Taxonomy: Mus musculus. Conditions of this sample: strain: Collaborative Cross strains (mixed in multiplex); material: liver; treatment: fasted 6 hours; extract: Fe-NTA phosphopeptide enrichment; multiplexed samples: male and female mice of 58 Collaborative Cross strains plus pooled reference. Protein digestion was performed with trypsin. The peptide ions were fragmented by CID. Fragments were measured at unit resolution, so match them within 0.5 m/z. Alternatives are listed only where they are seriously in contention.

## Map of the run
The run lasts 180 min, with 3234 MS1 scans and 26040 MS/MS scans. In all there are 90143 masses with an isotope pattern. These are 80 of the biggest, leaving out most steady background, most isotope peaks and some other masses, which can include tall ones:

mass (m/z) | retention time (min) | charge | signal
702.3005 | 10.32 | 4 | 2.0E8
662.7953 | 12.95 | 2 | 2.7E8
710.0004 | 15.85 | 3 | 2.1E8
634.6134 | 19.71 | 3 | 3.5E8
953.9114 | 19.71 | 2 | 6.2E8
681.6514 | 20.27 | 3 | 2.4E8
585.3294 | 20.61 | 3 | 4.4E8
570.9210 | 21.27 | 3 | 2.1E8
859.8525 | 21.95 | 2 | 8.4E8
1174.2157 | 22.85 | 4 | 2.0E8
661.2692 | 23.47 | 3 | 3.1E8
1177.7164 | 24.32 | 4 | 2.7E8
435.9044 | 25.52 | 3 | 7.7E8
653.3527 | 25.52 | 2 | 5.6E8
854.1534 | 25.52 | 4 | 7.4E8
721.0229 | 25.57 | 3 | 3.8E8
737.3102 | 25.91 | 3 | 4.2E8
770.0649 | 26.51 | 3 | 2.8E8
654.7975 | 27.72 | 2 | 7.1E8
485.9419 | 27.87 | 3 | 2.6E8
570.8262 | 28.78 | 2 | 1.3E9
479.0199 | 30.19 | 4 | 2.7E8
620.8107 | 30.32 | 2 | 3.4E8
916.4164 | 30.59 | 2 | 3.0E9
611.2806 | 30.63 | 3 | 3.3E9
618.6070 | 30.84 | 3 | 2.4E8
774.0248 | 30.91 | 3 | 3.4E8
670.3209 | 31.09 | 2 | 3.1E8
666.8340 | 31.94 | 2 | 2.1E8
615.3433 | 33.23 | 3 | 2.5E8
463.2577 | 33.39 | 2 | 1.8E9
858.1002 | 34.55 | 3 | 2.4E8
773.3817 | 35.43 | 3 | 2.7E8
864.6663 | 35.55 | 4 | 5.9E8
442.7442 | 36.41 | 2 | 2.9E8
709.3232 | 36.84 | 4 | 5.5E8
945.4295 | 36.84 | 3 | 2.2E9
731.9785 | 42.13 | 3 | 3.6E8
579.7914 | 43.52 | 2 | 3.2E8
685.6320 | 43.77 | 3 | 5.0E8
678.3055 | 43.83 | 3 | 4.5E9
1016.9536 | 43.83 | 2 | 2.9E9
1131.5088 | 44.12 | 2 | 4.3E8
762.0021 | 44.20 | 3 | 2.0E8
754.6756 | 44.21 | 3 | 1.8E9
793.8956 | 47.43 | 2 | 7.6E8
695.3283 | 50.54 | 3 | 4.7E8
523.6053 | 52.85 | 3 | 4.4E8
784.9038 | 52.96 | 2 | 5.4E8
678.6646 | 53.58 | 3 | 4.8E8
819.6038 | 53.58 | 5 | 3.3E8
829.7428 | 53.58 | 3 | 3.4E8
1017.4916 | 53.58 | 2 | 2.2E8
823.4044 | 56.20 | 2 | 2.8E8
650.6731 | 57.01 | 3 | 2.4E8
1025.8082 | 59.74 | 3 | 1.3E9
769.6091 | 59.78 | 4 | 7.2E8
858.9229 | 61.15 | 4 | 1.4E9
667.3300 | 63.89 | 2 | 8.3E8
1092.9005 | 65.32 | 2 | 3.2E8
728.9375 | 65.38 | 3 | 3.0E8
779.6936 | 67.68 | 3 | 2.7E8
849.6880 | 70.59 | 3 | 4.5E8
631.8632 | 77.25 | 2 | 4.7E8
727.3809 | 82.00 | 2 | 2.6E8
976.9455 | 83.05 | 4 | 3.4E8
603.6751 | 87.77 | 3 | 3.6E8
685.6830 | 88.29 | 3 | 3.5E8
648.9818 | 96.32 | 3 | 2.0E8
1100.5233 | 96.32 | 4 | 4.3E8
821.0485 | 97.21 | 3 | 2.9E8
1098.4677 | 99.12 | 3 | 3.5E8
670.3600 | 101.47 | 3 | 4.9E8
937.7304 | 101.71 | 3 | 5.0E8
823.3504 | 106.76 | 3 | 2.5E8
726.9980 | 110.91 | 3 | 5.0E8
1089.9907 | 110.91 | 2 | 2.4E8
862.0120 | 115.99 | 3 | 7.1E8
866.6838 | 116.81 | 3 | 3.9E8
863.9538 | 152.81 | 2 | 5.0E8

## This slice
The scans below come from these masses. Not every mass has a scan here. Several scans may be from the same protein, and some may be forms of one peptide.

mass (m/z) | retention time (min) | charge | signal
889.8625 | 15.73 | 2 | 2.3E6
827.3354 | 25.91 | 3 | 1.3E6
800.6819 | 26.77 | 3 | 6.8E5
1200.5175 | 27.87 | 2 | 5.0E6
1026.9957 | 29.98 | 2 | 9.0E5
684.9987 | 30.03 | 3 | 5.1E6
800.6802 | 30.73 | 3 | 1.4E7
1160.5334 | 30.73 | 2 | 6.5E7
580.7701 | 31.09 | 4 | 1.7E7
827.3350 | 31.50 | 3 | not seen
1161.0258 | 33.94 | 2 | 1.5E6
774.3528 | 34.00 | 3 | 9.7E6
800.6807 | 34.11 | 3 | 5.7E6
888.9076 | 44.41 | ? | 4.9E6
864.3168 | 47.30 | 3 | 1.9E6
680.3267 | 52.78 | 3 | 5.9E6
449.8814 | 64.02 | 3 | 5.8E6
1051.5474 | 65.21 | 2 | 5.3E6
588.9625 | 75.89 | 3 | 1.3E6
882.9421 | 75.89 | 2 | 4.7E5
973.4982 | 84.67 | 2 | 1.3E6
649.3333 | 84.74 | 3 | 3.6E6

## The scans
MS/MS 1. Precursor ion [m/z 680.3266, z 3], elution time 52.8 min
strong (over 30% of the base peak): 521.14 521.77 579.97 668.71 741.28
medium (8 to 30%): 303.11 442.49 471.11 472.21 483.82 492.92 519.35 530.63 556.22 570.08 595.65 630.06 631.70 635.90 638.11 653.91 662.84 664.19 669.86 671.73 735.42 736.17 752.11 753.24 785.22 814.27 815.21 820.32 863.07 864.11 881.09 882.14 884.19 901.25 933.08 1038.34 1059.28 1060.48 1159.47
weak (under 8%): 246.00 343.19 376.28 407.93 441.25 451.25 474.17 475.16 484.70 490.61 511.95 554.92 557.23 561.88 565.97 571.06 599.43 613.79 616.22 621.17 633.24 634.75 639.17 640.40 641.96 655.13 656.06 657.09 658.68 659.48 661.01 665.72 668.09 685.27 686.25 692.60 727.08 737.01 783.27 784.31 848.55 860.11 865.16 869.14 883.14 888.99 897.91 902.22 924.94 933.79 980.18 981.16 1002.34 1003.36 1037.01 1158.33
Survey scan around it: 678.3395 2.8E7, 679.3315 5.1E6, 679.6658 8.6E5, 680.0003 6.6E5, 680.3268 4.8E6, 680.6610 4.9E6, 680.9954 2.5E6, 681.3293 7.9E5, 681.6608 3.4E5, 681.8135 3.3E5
Assigned peaks: y2 (246.00), y3 (303.11), y5 (471.11), y6 (638.11), y7 (752.11), y8 (881.09), y9 (980.18), y9²⁺ (490.61), y10²⁺ (519.35), y11²⁺ (570.08), b3 (556.22), b4 (685.27), b5 (814.27), b6 (901.25), b7 (1002.34), b8 (1059.28), b8²⁺ (530.63), b9 (1158.33), b9²⁺ (579.97), b12²⁺ (785.22), b16²⁺ (933.08), y8-H3PO4 (783.27), y13-H2O²⁺ (668.71), b8-H2O²⁺ or y11-H3PO4²⁺ (521.14), b16-H3PO4²⁺ or b6-NH3 (884.19), y6+i (639.17), y7+i (753.24), b6+i (902.22)
Proposed peptides:
* (tmt)-VNLEESTGVENS(ph)PAGAR | 99%
Protein: Sec1 family domain-containing protein 1 (Scfd1, Q8BRF7)

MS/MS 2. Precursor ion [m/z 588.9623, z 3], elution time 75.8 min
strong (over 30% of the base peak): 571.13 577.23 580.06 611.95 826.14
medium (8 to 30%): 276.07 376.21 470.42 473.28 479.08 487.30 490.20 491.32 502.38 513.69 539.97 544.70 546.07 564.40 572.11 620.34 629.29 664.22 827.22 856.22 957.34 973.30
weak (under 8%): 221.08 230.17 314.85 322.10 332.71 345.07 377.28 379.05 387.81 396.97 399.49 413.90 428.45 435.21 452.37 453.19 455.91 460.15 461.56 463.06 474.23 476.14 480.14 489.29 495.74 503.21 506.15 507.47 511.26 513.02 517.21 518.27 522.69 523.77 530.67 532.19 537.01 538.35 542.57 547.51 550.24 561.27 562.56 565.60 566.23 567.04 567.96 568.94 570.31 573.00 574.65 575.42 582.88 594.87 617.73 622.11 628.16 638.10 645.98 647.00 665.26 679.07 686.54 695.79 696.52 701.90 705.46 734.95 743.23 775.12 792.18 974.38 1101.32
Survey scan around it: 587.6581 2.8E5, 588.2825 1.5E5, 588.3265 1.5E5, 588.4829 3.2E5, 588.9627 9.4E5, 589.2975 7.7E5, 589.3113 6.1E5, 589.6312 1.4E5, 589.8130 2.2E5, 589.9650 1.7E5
Assigned peaks: y1 (376.21), y2 (490.20), y3 (577.23), y4 (664.22), y6²⁺ (470.42), b1 (396.97), b3 (622.11), b5 (826.14), b6 (973.30), b6²⁺ (487.30), b7 (1101.32), y2-NH3 (473.28), b2-H2O (476.14), b7-H3PO4²⁺ (502.38), b8-H3PO4²⁺ (546.07), b9-H2O²⁺ (629.29), y1+i (377.28), y2-NH3+i (474.23), y4+i (665.26), b5+i (827.22), b6+i (974.38)
Proposed peptides:
* (tmt)-S(ph)PQGFFQSSNK(tmt) | 99%
Protein: Transcriptional repressor NF-X1 (Nfx1, B1AY10)

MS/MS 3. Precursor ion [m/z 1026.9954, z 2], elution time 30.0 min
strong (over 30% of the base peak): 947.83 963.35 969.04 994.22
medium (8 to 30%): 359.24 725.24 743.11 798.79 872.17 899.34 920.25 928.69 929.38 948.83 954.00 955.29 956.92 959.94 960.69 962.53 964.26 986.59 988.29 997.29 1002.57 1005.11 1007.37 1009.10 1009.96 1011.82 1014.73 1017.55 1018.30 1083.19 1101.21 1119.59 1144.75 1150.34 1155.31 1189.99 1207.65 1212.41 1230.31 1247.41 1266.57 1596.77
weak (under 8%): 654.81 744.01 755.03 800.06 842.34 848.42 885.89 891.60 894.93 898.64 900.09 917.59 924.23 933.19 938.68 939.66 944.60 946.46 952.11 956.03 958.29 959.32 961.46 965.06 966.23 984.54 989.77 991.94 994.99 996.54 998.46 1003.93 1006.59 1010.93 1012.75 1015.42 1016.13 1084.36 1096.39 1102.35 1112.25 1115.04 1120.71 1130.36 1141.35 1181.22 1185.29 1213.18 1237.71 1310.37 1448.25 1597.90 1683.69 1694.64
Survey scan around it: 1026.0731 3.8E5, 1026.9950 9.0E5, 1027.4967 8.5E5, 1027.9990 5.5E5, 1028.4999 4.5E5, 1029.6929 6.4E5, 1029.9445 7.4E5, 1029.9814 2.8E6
Assigned peaks: y15 (1694.64), b1 (359.24), b7 (1002.57), y7-H3PO4 (725.24), y12-H3PO4 (1266.57), b7-H2O (984.54), b14-H3PO4 (1683.69), y15-H3PO4 or b13-H2O (1596.77), prec-H2O²⁺ (1018.30)
Proposed peptides:
* (tmt)-ESSREALVEPASES(ph)PR | 90%
Protein: Na(+)/H(+) exchange regulatory cofactor NHE-RF1 (Nherf1, P70441)

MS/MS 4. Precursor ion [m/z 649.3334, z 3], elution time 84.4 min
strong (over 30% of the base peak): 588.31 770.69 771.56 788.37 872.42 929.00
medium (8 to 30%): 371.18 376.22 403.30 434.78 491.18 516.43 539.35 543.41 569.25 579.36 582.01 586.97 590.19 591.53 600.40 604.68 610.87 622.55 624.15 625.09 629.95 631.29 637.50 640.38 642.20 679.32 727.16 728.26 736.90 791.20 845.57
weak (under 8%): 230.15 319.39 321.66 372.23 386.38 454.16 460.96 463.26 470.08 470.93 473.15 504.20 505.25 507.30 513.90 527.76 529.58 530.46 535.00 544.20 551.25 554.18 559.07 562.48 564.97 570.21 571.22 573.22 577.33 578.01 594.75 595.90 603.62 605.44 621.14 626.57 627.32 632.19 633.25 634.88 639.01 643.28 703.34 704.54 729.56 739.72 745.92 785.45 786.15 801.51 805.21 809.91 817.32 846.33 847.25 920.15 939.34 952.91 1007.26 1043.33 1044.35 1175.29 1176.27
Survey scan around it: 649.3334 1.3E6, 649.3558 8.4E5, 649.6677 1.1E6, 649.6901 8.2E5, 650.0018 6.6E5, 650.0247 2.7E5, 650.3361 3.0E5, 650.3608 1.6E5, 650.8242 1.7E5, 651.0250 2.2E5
Assigned peaks: y4 (371.18), y6 (624.15), y7 (791.20), y9 (1007.26), y9²⁺ (504.20), y11²⁺ (588.31), b3 (543.41), b4 (642.20), b6²⁺ (434.78), b7 (939.34), b12²⁺ (788.37), b14²⁺ (872.42), b15²⁺ (929.00), y11-H2O²⁺ (579.36), b9-H2O²⁺ (569.25), y11-H3PO4²⁺ or y10²⁺ (539.35), y4+i (372.23), b4+i (643.28)
Proposed peptides:
* (tmt)-EALVEPASES(ph)PRPALA | 95%
Protein: Na(+)/H(+) exchange regulatory cofactor NHE-RF1 (Nherf1, P70441)

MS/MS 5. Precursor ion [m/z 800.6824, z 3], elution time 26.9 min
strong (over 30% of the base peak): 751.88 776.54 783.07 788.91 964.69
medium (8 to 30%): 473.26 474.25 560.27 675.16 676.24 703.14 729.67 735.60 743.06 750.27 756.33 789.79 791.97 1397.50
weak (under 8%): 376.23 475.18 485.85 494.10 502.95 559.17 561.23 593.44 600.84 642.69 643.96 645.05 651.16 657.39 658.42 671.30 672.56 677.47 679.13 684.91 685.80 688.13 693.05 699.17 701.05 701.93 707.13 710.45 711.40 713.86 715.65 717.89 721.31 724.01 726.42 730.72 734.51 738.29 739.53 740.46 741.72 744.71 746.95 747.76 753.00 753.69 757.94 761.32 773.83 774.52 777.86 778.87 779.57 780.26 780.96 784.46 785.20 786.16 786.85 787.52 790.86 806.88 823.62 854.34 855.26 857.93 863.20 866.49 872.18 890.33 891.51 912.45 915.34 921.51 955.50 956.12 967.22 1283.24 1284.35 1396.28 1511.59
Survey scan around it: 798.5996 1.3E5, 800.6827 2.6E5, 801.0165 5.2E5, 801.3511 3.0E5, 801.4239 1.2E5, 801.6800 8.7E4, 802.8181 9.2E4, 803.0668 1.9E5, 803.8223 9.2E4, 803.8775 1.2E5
Assigned peaks: y1 (376.23), y2 (473.26), y3 (560.27), y4 (675.16), y6 (890.33), b9 (1283.24), b10 (1396.28), b15²⁺ (964.69), b12-H3PO4²⁺ (750.27), y2+i (474.25), y3+i (561.23), y4+i (676.24), y6+i (891.51)
Proposed peptides:
* (tmt)-SASSDT(ph)S(ph)EELNSQDSPK(tmt) | 25%
* (tmt)-SASS(ph)DTS(ph)EELNSQDSPK(tmt) | 25%
* (tmt)-SASS(ph)DT(ph)SEELNSQDSPK(tmt) | 10%
* (tmt)-SAS(ph)SDTS(ph)EELNSQDSPK(tmt) | 5%
The doubt is over which residue is modified.
Protein: Na(+)/H(+) exchange regulatory cofactor NHE-RF1 (Nherf1, P70441), if the peptide is right

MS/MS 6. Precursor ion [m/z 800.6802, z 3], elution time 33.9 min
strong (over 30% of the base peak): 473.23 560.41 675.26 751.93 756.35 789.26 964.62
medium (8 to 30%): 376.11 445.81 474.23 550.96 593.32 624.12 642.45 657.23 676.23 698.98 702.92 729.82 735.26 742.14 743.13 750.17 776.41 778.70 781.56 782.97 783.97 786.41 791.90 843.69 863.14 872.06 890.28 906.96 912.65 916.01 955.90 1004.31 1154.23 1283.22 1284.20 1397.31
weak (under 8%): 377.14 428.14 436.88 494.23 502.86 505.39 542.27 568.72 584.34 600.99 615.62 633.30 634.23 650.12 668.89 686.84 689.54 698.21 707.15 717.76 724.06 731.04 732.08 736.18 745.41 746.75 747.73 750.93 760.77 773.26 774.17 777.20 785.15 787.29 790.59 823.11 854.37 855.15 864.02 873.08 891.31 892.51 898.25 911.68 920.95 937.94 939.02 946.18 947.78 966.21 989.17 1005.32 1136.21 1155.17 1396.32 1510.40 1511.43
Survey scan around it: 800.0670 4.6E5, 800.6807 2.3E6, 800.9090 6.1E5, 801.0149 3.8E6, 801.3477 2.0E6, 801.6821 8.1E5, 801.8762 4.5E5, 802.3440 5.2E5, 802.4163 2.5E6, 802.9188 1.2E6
Assigned peaks: y1 (376.11), y2 (473.23), y3 (560.41), y4 (675.26), y6 (890.28), y6²⁺ (445.81), y7 (1004.31), b8 (1154.23), b9 (1283.22), b9²⁺ (642.45), b10 (1396.32), b10²⁺ (698.98), b11 (1510.40), b13²⁺ (863.14), b15²⁺ (964.62), y3-H2O (542.27), y4-H2O (657.23), y5-NH3 (786.41), b9-H3PO4²⁺ (593.32), b12-H3PO4²⁺ (750.17), b14-H3PO4²⁺ (872.06), b4-H3PO4 or y9²⁺ (624.12), y2+i (474.23), y4+i (676.23), y6+i (891.31), y7+i (1005.32), b8+i (1155.17)
Proposed peptides:
* (tmt)-SAS(ph)S(ph)DTSEELNSQDSPK(tmt) | 35%
* (tmt)-SASS(ph)DTS(ph)EELNSQDSPK(tmt) | 10%
* (tmt)-SASS(ph)DT(ph)SEELNSQDSPK(tmt) | 10%
* (tmt)-SAS(ph)SDT(ph)SEELNSQDSPK(tmt) | 10%
The doubt is over which residue is modified.
Protein: Na(+)/H(+) exchange regulatory cofactor NHE-RF1 (Nherf1, P70441), if the peptide is right

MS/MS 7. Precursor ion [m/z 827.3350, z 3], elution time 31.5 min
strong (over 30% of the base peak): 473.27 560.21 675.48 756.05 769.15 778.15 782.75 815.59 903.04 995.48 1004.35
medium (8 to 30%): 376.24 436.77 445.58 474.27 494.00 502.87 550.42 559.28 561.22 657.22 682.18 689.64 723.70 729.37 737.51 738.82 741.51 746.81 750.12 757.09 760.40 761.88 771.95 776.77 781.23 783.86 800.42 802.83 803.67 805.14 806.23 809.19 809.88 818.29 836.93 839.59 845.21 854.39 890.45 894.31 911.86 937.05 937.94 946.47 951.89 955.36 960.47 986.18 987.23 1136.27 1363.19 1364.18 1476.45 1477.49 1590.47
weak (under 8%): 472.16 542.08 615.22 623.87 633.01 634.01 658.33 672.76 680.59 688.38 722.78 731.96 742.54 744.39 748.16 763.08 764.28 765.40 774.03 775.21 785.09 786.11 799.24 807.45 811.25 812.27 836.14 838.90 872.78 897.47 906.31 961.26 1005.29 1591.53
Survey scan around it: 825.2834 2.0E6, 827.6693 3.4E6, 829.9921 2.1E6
Assigned peaks: y1 (376.24), y2 (473.27), y3 (560.21), y4 (675.48), y6 (890.45), y7²⁺ (502.87), y8²⁺ (559.28), y9²⁺ (623.87), y10²⁺ (688.38), y11²⁺ (771.95), b9 (1363.19), b9²⁺ (682.18), b10 (1476.45), b10²⁺ (738.82), b11 (1590.47), b12²⁺ (839.59), b13²⁺ (903.04), y8-H2O²⁺ (550.42), y11-H3PO4²⁺ (722.78), b8-H3PO4 (1136.27), b10-H3PO4²⁺ (689.64), b11-H3PO4²⁺ (746.81), b13-H3PO4²⁺ (854.39), b13-H2O²⁺ (894.31), b14-H3PO4²⁺ (911.86), b14-H2O²⁺ (951.89), b15-H3PO4²⁺ (955.36), b15-H2O²⁺ (995.48), a5 (809.19), y7 or b15²⁺ (1004.35), y2+i (474.27), y3+i (561.22), b9+i (1364.18), b10+i (1477.49), b11+i (1591.53)
Proposed peptides:
* (tmt)-SAS(ph)S(ph)DTS(ph)EELNSQDSPK(tmt) | 30%
* (tmt)-SAS(ph)SDT(ph)S(ph)EELNSQDSPK(tmt) | 15%
* (tmt)-SASS(ph)DT(ph)S(ph)EELNSQDSPK(tmt) | 15%
* (tmt)-SAS(ph)S(ph)DT(ph)SEELNSQDSPK(tmt) | 10%
The doubt is over which residue is modified.
Protein: Na(+)/H(+) exchange regulatory cofactor NHE-RF1 (Nherf1, P70441), if the peptide is right

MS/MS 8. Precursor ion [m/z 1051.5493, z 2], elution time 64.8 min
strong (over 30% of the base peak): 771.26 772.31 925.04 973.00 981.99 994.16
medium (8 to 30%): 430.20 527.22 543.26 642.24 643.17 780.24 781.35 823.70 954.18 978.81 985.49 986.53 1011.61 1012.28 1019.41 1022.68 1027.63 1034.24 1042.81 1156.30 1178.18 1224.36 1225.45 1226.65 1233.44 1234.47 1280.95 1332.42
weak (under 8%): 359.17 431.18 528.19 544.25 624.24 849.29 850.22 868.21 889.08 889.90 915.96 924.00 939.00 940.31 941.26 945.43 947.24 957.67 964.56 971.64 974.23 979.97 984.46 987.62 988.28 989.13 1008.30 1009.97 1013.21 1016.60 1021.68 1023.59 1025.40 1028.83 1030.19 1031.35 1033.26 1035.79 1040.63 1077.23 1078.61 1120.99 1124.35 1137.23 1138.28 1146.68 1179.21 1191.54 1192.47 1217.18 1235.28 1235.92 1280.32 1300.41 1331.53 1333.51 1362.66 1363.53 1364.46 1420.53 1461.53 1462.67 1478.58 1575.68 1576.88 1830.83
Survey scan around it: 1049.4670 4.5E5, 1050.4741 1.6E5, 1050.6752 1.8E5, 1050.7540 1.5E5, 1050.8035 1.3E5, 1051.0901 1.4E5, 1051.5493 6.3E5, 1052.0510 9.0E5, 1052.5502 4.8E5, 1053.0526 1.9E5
Against scan 4, this peptide measures about 156.11 Da heavier. Shared peaks include that scan's b3 and b4. Shifted by that mass: scan 4's y4 to 527.22 (y5 here), y7 to 947.24 (y8 here).
Assigned peaks: y5 (527.22), y8 (947.24), y11 (1234.47), y12 (1331.53), b3 (543.26), b4 (642.24), b5 (771.26), b12 (1575.68), y8-H3PO4 (849.29), y12-H3PO4 (1233.44), y13-H3PO4 (1362.66), y14-H3PO4 (1461.53), b4-H2O (624.24), b8-H2O (1008.30), b10-H3PO4 (1224.36), y4 or b2 (430.20), y7 or y14²⁺ (780.24), b14-H3PO4²⁺ or y16-H3PO4²⁺ (823.70), b3+i (544.25), b4+i (643.17), y11+i (1235.28), y14-H3PO4+i (1462.67)
Proposed peptides:
* (tmt)-EALVEPASES(ph)PRPALAR | 90%
* (tmt)-EALVEPAS(ph)ESPRPALAR | 10%
The doubt is over which residue is modified.
Protein: Na(+)/H(+) exchange regulatory cofactor NHE-RF1 (Nherf1, P70441)

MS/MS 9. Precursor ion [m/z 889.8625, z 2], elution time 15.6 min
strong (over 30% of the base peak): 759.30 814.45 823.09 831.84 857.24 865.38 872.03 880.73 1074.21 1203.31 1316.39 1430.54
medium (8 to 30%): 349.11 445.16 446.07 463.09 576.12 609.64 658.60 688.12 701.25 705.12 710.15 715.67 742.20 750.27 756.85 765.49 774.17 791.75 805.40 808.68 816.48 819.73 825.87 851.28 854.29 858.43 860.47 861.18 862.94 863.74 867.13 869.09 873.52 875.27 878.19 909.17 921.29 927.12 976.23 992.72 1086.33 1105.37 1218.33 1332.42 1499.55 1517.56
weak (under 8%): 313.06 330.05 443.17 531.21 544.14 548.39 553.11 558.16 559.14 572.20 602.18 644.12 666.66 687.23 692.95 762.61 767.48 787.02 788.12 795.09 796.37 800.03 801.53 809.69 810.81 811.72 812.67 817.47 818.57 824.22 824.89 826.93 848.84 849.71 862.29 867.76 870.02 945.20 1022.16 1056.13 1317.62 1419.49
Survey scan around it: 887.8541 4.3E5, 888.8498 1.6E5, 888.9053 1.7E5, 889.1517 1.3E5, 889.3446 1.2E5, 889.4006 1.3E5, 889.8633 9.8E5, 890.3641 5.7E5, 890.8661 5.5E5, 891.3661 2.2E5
Assigned peaks: y3 (349.11), y4 (463.09), y5 (576.12), y6 (705.12), y8 (921.29), b7 (945.20), b8 (1074.21), b9 (1203.31), b10 (1316.39), b11 (1430.54), b12 (1517.56), y4-NH3 (446.07), y5-H2O (558.16), y5-NH3 (559.14), y6-H2O (687.23), y6-NH3 (688.12), b4-H3PO4 (544.14), b8-H3PO4 (976.23), b9-H3PO4 (1105.37), b11-H3PO4 (1332.42), b12-H3PO4 (1419.49), b12-H2O (1499.55), prec-H2O²⁺ (880.73)
Proposed peptides:
* (tmt)-SAS(ph)SDTSEELNSQD | 45%
* (tmt)-SASS(ph)DTSEELNSQD | 45%
* (tmt)-S(ph)ASSDTSEELNSQD | 10%
The doubt is over which residue is modified.
Protein: Na(+)/H(+) exchange regulatory cofactor NHE-RF1 (Nherf1, P70441)

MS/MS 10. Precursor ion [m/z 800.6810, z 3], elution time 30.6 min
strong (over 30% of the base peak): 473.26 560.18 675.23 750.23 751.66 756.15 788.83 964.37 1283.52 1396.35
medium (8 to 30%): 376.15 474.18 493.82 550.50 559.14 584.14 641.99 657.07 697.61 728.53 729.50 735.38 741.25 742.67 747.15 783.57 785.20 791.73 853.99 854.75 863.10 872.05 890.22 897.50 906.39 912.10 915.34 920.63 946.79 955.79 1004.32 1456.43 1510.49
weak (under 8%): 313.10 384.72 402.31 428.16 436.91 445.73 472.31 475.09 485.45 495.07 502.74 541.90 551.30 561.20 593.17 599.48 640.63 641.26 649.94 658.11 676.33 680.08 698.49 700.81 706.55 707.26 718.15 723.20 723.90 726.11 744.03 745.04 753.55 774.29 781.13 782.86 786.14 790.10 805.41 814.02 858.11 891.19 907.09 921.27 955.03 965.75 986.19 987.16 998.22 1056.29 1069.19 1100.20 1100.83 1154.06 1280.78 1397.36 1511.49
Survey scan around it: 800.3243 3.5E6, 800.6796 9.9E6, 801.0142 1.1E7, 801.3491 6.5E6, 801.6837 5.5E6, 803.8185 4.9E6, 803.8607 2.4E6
Assigned peaks: y1 (376.15), y2 (473.26), y3 (560.18), y4 (675.23), y6 (890.22), y7 (1004.32), y8²⁺ (559.14), b6 (858.11), b9 (1283.52), b10 (1396.35), b11 (1510.49), b11²⁺ (756.15), b13²⁺ (863.10), b14²⁺ (920.63), b15²⁺ (964.37), y5-H2O (785.20), b8-H3PO4 (1056.29), b9-H3PO4²⁺ (593.17), b12-H3PO4²⁺ (750.23), b14-H3PO4²⁺ (872.05), b15-H3PO4²⁺ (915.34), b4 or b9²⁺ (641.99), y2+i (474.18), y3+i (561.20), y4+i (676.33), y5-H2O+i (786.14), y6+i (891.19), b10+i (1397.36), b11+i (1511.49)
Proposed peptides:
* (tmt)-SASS(ph)DTS(ph)EELNSQDSPK(tmt) | 30%
* (tmt)-SASSDT(ph)S(ph)EELNSQDSPK(tmt) | 20%
* (tmt)-SAS(ph)S(ph)DTSEELNSQDSPK(tmt) | 15%
* (tmt)-SASS(ph)DT(ph)SEELNSQDSPK(tmt) | 10%
The doubt is over which residue is modified.
Protein: Na(+)/H(+) exchange regulatory cofactor NHE-RF1 (Nherf1, P70441), if the peptide is right

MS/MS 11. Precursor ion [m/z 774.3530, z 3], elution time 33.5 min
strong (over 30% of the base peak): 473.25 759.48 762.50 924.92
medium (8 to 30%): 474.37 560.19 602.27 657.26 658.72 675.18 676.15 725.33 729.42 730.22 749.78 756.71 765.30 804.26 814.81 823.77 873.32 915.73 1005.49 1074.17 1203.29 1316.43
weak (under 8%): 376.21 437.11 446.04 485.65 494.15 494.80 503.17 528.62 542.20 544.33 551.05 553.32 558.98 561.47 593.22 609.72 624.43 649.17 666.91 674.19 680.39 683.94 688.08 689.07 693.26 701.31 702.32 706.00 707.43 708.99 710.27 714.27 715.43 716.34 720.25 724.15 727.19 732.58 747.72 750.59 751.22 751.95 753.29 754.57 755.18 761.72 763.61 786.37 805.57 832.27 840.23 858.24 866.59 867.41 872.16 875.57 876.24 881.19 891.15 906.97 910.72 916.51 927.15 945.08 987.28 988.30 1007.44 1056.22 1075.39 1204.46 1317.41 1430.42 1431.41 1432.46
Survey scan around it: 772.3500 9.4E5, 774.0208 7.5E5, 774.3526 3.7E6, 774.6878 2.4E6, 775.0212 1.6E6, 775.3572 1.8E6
Assigned peaks: y1 (376.21), y2 (473.25), y3 (560.19), y4 (675.18), y5 (804.26), y7 (1005.49), b6 (858.24), b8 (1074.17), b9 (1203.29), b9²⁺ (602.27), b10 (1316.43), b10²⁺ (658.72), b11 (1430.42), b12²⁺ (759.48), b13²⁺ (823.77), b15²⁺ (924.92), y4-H2O (657.26), y6-H2O (873.32), b13-H2O²⁺ (814.81), b15-H2O²⁺ (915.73), y2+i (474.37), y4+i (676.15), b9+i (1204.46), b10+i (1317.41)
Proposed peptides:
* (tmt)-S(ph)ASSDTSEELNSQ(deam)DSPK(tmt) | 90%
Protein: Na(+)/H(+) exchange regulatory cofactor NHE-RF1 (Nherf1, P70441)

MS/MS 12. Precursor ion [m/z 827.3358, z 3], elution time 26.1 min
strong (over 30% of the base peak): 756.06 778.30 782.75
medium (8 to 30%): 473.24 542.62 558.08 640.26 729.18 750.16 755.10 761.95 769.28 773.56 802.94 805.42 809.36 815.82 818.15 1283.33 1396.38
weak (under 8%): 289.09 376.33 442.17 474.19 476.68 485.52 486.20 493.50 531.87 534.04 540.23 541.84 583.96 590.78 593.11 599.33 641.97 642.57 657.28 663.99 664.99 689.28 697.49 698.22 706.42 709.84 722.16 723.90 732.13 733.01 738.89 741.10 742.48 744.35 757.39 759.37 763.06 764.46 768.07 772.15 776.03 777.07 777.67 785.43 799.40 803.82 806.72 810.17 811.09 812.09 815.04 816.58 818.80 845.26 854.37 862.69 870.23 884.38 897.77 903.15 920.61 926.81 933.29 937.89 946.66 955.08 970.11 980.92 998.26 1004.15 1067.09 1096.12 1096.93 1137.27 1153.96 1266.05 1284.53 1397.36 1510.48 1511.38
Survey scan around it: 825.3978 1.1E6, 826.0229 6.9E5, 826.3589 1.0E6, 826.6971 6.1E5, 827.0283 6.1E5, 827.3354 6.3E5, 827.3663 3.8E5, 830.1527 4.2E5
Assigned peaks: y1 (376.33), y2 (473.24), y3 (640.26), y7²⁺ (542.62), y8²⁺ (599.33), b9 (1283.33), b10 (1396.38), b11 (1510.48), b11²⁺ (756.06), y4-H3PO4 (657.28), y5-H3PO4 (785.43), y11-H2O²⁺ (802.94), b9-H3PO4²⁺ (593.11), b12-H3PO4²⁺ (750.16), a1 (289.09), a5 (729.18), y2+i (474.19), b9+i (1284.53), b10+i (1397.36), b11+i (1511.38)
Proposed peptides:
* (tmt)-SAS(ph)SDTS(ph)EELNSQDS(ph)PK(tmt) | 15%
* (tmt)-S(ph)AS(ph)SDTSEELNSQDS(ph)PK(tmt) | 15%
* (tmt)-SAS(ph)S(ph)DTSEELNSQDS(ph)PK(tmt) | 15%
* (tmt)-SASS(ph)DTS(ph)EELNSQDS(ph)PK(tmt) | 10%
The doubt is over which residue is modified.
Protein: Na(+)/H(+) exchange regulatory cofactor NHE-RF1 (Nherf1, P70441), if the peptide is right

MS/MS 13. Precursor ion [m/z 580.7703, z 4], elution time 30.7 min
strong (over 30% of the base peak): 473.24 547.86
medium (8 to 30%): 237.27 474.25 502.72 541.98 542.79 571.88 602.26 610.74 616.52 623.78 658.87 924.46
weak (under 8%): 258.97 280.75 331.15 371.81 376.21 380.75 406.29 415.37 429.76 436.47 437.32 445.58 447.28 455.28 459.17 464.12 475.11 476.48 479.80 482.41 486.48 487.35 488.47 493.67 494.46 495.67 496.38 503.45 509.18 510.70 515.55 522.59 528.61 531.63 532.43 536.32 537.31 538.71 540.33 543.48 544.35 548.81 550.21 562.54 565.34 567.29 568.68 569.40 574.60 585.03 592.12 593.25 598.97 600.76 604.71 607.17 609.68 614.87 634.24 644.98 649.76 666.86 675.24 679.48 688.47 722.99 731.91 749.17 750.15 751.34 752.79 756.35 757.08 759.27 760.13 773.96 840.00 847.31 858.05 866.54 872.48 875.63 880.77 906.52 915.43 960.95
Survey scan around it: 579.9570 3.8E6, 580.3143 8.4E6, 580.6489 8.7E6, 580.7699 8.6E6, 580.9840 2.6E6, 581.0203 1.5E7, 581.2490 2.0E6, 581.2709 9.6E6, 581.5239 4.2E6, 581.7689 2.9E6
Compared with scan 11, this peptide measures about 0.99 Da lighter. Shared peaks include scan 11's b9²⁺, b10²⁺, y1 and y2.
Assigned peaks: y1 (376.21), y2 (473.24), y2²⁺ (237.27), y7²⁺ (502.72), y9²⁺ (623.78), b9²⁺ (602.26), b10²⁺ (658.87), b4-H3PO4 (544.35), y2+i (474.25)
Proposed peptides:
* (tmt)-SASS(ph)DTSEELNSQDSPK(tmt) | 60%
* (tmt)-SAS(ph)SDTSEELNSQDSPK(tmt) | 20%
* (tmt)-SASSDT(ph)SEELNSQDSPK(tmt) | 10%
* (tmt)-S(ph)ASSDTSEELNSQDSPK(tmt) | 5%
The doubt is over which residue is modified.
Protein: Na(+)/H(+) exchange regulatory cofactor NHE-RF1 (Nherf1, P70441)

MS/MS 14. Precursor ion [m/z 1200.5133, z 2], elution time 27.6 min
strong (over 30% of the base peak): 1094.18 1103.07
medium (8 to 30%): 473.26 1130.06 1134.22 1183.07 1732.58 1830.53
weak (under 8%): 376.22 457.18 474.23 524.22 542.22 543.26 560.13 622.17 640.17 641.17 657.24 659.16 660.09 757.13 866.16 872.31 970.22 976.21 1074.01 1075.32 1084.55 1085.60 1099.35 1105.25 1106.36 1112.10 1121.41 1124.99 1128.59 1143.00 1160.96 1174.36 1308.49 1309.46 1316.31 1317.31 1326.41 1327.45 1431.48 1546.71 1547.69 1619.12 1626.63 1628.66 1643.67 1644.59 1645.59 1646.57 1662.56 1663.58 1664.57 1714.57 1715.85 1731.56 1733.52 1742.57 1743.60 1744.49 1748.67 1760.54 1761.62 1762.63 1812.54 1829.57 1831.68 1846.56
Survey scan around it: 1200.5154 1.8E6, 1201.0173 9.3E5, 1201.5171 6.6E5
Assigned peaks: y2 (473.26), y3 (640.17), y6 (970.22), y7 (1084.55), b5 (757.13), b14 (1760.54), y3-H3PO4 (542.22), y4-H3PO4 (657.24), y6-H3PO4 (872.31), b3-H3PO4 (457.18), b5-H3PO4 (659.16), b9-H3PO4 (1105.25), b13-H3PO4 (1547.69), b14-H3PO4 (1662.56), b14-NH3 (1743.60), b15-H3PO4 (1829.57), a14 (1732.58), y2+i (474.23), b5-H3PO4+i (660.09), b9-H3PO4+i (1106.36), b14-NH3+i (1744.49)
Proposed peptides:
* (tmt)-S(ph)ASSDTSEELNSQDS(ph)PK(tmt) | 50%
* (tmt)-SAS(ph)SDTSEELNSQDS(ph)PK(tmt) | 30%
* (tmt)-SASS(ph)DTSEELNSQDS(ph)PK(tmt) | 15%
The doubt is over which residue is modified.
Protein: Na(+)/H(+) exchange regulatory cofactor NHE-RF1 (Nherf1, P70441)

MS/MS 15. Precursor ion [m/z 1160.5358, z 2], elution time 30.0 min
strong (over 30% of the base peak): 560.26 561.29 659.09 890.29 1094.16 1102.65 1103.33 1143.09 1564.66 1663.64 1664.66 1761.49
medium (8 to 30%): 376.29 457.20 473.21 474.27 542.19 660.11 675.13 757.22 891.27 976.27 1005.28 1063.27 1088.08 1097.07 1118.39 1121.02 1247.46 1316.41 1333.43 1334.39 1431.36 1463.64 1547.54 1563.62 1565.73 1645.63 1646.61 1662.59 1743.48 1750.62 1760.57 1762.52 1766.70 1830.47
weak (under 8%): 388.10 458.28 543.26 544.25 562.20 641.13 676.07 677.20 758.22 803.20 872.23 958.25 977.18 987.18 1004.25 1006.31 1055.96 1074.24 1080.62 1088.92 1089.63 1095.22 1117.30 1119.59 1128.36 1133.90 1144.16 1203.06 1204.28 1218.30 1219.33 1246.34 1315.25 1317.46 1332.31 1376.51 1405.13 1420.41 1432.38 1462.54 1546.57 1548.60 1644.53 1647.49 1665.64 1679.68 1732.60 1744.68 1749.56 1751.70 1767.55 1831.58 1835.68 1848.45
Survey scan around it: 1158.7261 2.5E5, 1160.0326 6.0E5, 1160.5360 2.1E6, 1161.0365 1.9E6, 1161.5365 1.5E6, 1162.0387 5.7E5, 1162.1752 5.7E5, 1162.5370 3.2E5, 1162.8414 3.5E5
Assigned peaks: y1 (376.29), y2 (473.21), y3 (560.26), y6 (890.29), y11 (1462.54), y12 (1563.62), b2 (388.10), b5 (757.22), b8 (1074.24), b10 (1316.41), b13 (1645.63), b14 (1760.57), y3-H2O (542.19), y12-NH3 (1546.57), b3-H3PO4 (457.20), b4-H3PO4 (544.25), b5-H3PO4 (659.09), b8-H3PO4 (976.27), b13-H3PO4 (1547.54), b14-H3PO4 (1662.59), b15-H3PO4 (1749.56), a14 (1732.60), b3-H3PO4+i (458.28), y2+i (474.27), y3+i (561.29), b5-H3PO4+i (660.11), b5+i (758.22), y6+i (891.27), b8-H3PO4+i (977.18), b10+i (1317.46), b13-H3PO4+i (1548.60), b13+i (1646.61)
Proposed peptides:
* (tmt)-SAS(ph)SDTSEELNSQDSPK(tmt) | 35%
* (tmt)-SASSDT(ph)SEELNSQDSPK(tmt) | 20%
* (tmt)-SASS(ph)DTSEELNSQDSPK(tmt) | 20%
* (tmt)-S(ph)ASSDTSEELNSQDSPK(tmt) | 10%
The doubt is over which residue is modified.
Protein: Na(+)/H(+) exchange regulatory cofactor NHE-RF1 (Nherf1, P70441)

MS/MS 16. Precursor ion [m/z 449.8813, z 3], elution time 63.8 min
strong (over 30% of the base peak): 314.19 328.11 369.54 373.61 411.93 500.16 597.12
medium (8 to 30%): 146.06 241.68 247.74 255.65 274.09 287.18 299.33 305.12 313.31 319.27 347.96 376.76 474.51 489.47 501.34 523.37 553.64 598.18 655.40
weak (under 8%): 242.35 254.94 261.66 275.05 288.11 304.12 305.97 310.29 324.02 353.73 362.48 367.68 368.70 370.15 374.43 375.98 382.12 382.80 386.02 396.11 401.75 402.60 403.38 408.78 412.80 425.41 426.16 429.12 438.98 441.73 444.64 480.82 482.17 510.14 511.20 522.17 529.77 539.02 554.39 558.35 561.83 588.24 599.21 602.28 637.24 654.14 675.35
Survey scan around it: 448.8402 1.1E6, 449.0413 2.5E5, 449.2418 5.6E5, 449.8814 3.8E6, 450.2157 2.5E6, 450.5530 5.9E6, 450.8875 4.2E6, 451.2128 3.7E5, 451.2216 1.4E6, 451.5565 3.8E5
Assigned peaks: no ion series assigned
Proposed peptides: not identified

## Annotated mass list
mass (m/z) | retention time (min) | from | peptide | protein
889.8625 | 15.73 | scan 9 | (tmt)-SAS(ph)SDTSEELNSQD (site uncertain) | Nherf1
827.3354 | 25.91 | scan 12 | (tmt)-SAS(ph)SDTS(ph)EELNSQDS(ph)PK(tmt) (only a guess) | Nherf1, if the peptide is right
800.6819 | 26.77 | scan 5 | (tmt)-SASSDT(ph)S(ph)EELNSQDSPK(tmt) (only a guess) | Nherf1, if the peptide is right
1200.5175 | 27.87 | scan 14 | (tmt)-S(ph)ASSDTSEELNSQDS(ph)PK(tmt) (site uncertain) | Nherf1
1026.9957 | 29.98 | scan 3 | (tmt)-ESSREALVEPASES(ph)PR | Nherf1
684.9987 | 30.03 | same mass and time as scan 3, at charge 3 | (tmt)-ESSREALVEPASES(ph)PR | Nherf1
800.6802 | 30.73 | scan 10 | (tmt)-SASS(ph)DTS(ph)EELNSQDSPK(tmt) (only a guess) | Nherf1, if the peptide is right
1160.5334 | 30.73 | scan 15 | (tmt)-SAS(ph)SDTSEELNSQDSPK(tmt) (site uncertain) | Nherf1
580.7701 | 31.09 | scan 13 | (tmt)-SASS(ph)DTSEELNSQDSPK(tmt) (site uncertain) | Nherf1
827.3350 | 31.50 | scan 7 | (tmt)-SAS(ph)S(ph)DTS(ph)EELNSQDSPK(tmt) (only a guess) | Nherf1, if the peptide is right
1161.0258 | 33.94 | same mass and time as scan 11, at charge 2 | (tmt)-S(ph)ASSDTSEELNSQ(deam)DSPK(tmt) | Nherf1
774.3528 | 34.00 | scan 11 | (tmt)-S(ph)ASSDTSEELNSQ(deam)DSPK(tmt) | Nherf1
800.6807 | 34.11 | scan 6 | (tmt)-SAS(ph)S(ph)DTSEELNSQDSPK(tmt) (only a guess) | Nherf1, if the peptide is right
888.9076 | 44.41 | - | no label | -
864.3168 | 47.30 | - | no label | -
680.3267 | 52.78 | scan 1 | (tmt)-VNLEESTGVENS(ph)PAGAR | Scfd1
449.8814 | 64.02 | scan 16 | no label | -
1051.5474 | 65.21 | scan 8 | (tmt)-EALVEPASES(ph)PRPALAR (site uncertain) | Nherf1
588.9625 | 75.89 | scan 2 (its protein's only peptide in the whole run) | (tmt)-S(ph)PQGFFQSSNK(tmt) | Nfx1 (rests on one peptide)
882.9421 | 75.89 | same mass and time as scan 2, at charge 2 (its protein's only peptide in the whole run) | (tmt)-S(ph)PQGFFQSSNK(tmt) | Nfx1 (rests on one peptide)
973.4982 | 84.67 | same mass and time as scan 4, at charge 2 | (tmt)-EALVEPASES(ph)PRPALA | Nherf1
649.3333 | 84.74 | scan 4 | (tmt)-EALVEPASES(ph)PRPALA | Nherf1

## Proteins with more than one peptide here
- Scans 3, 4, 8, 9, 11, 13, 14 and 15: 5 peptides of Na(+)/H(+) exchange regulatory cofactor NHE-RF1 (Nherf1, P70441). These scans cover residues 262-299 of its 355 residues. Scans 5, 6, 7, 10 and 12 may belong here too.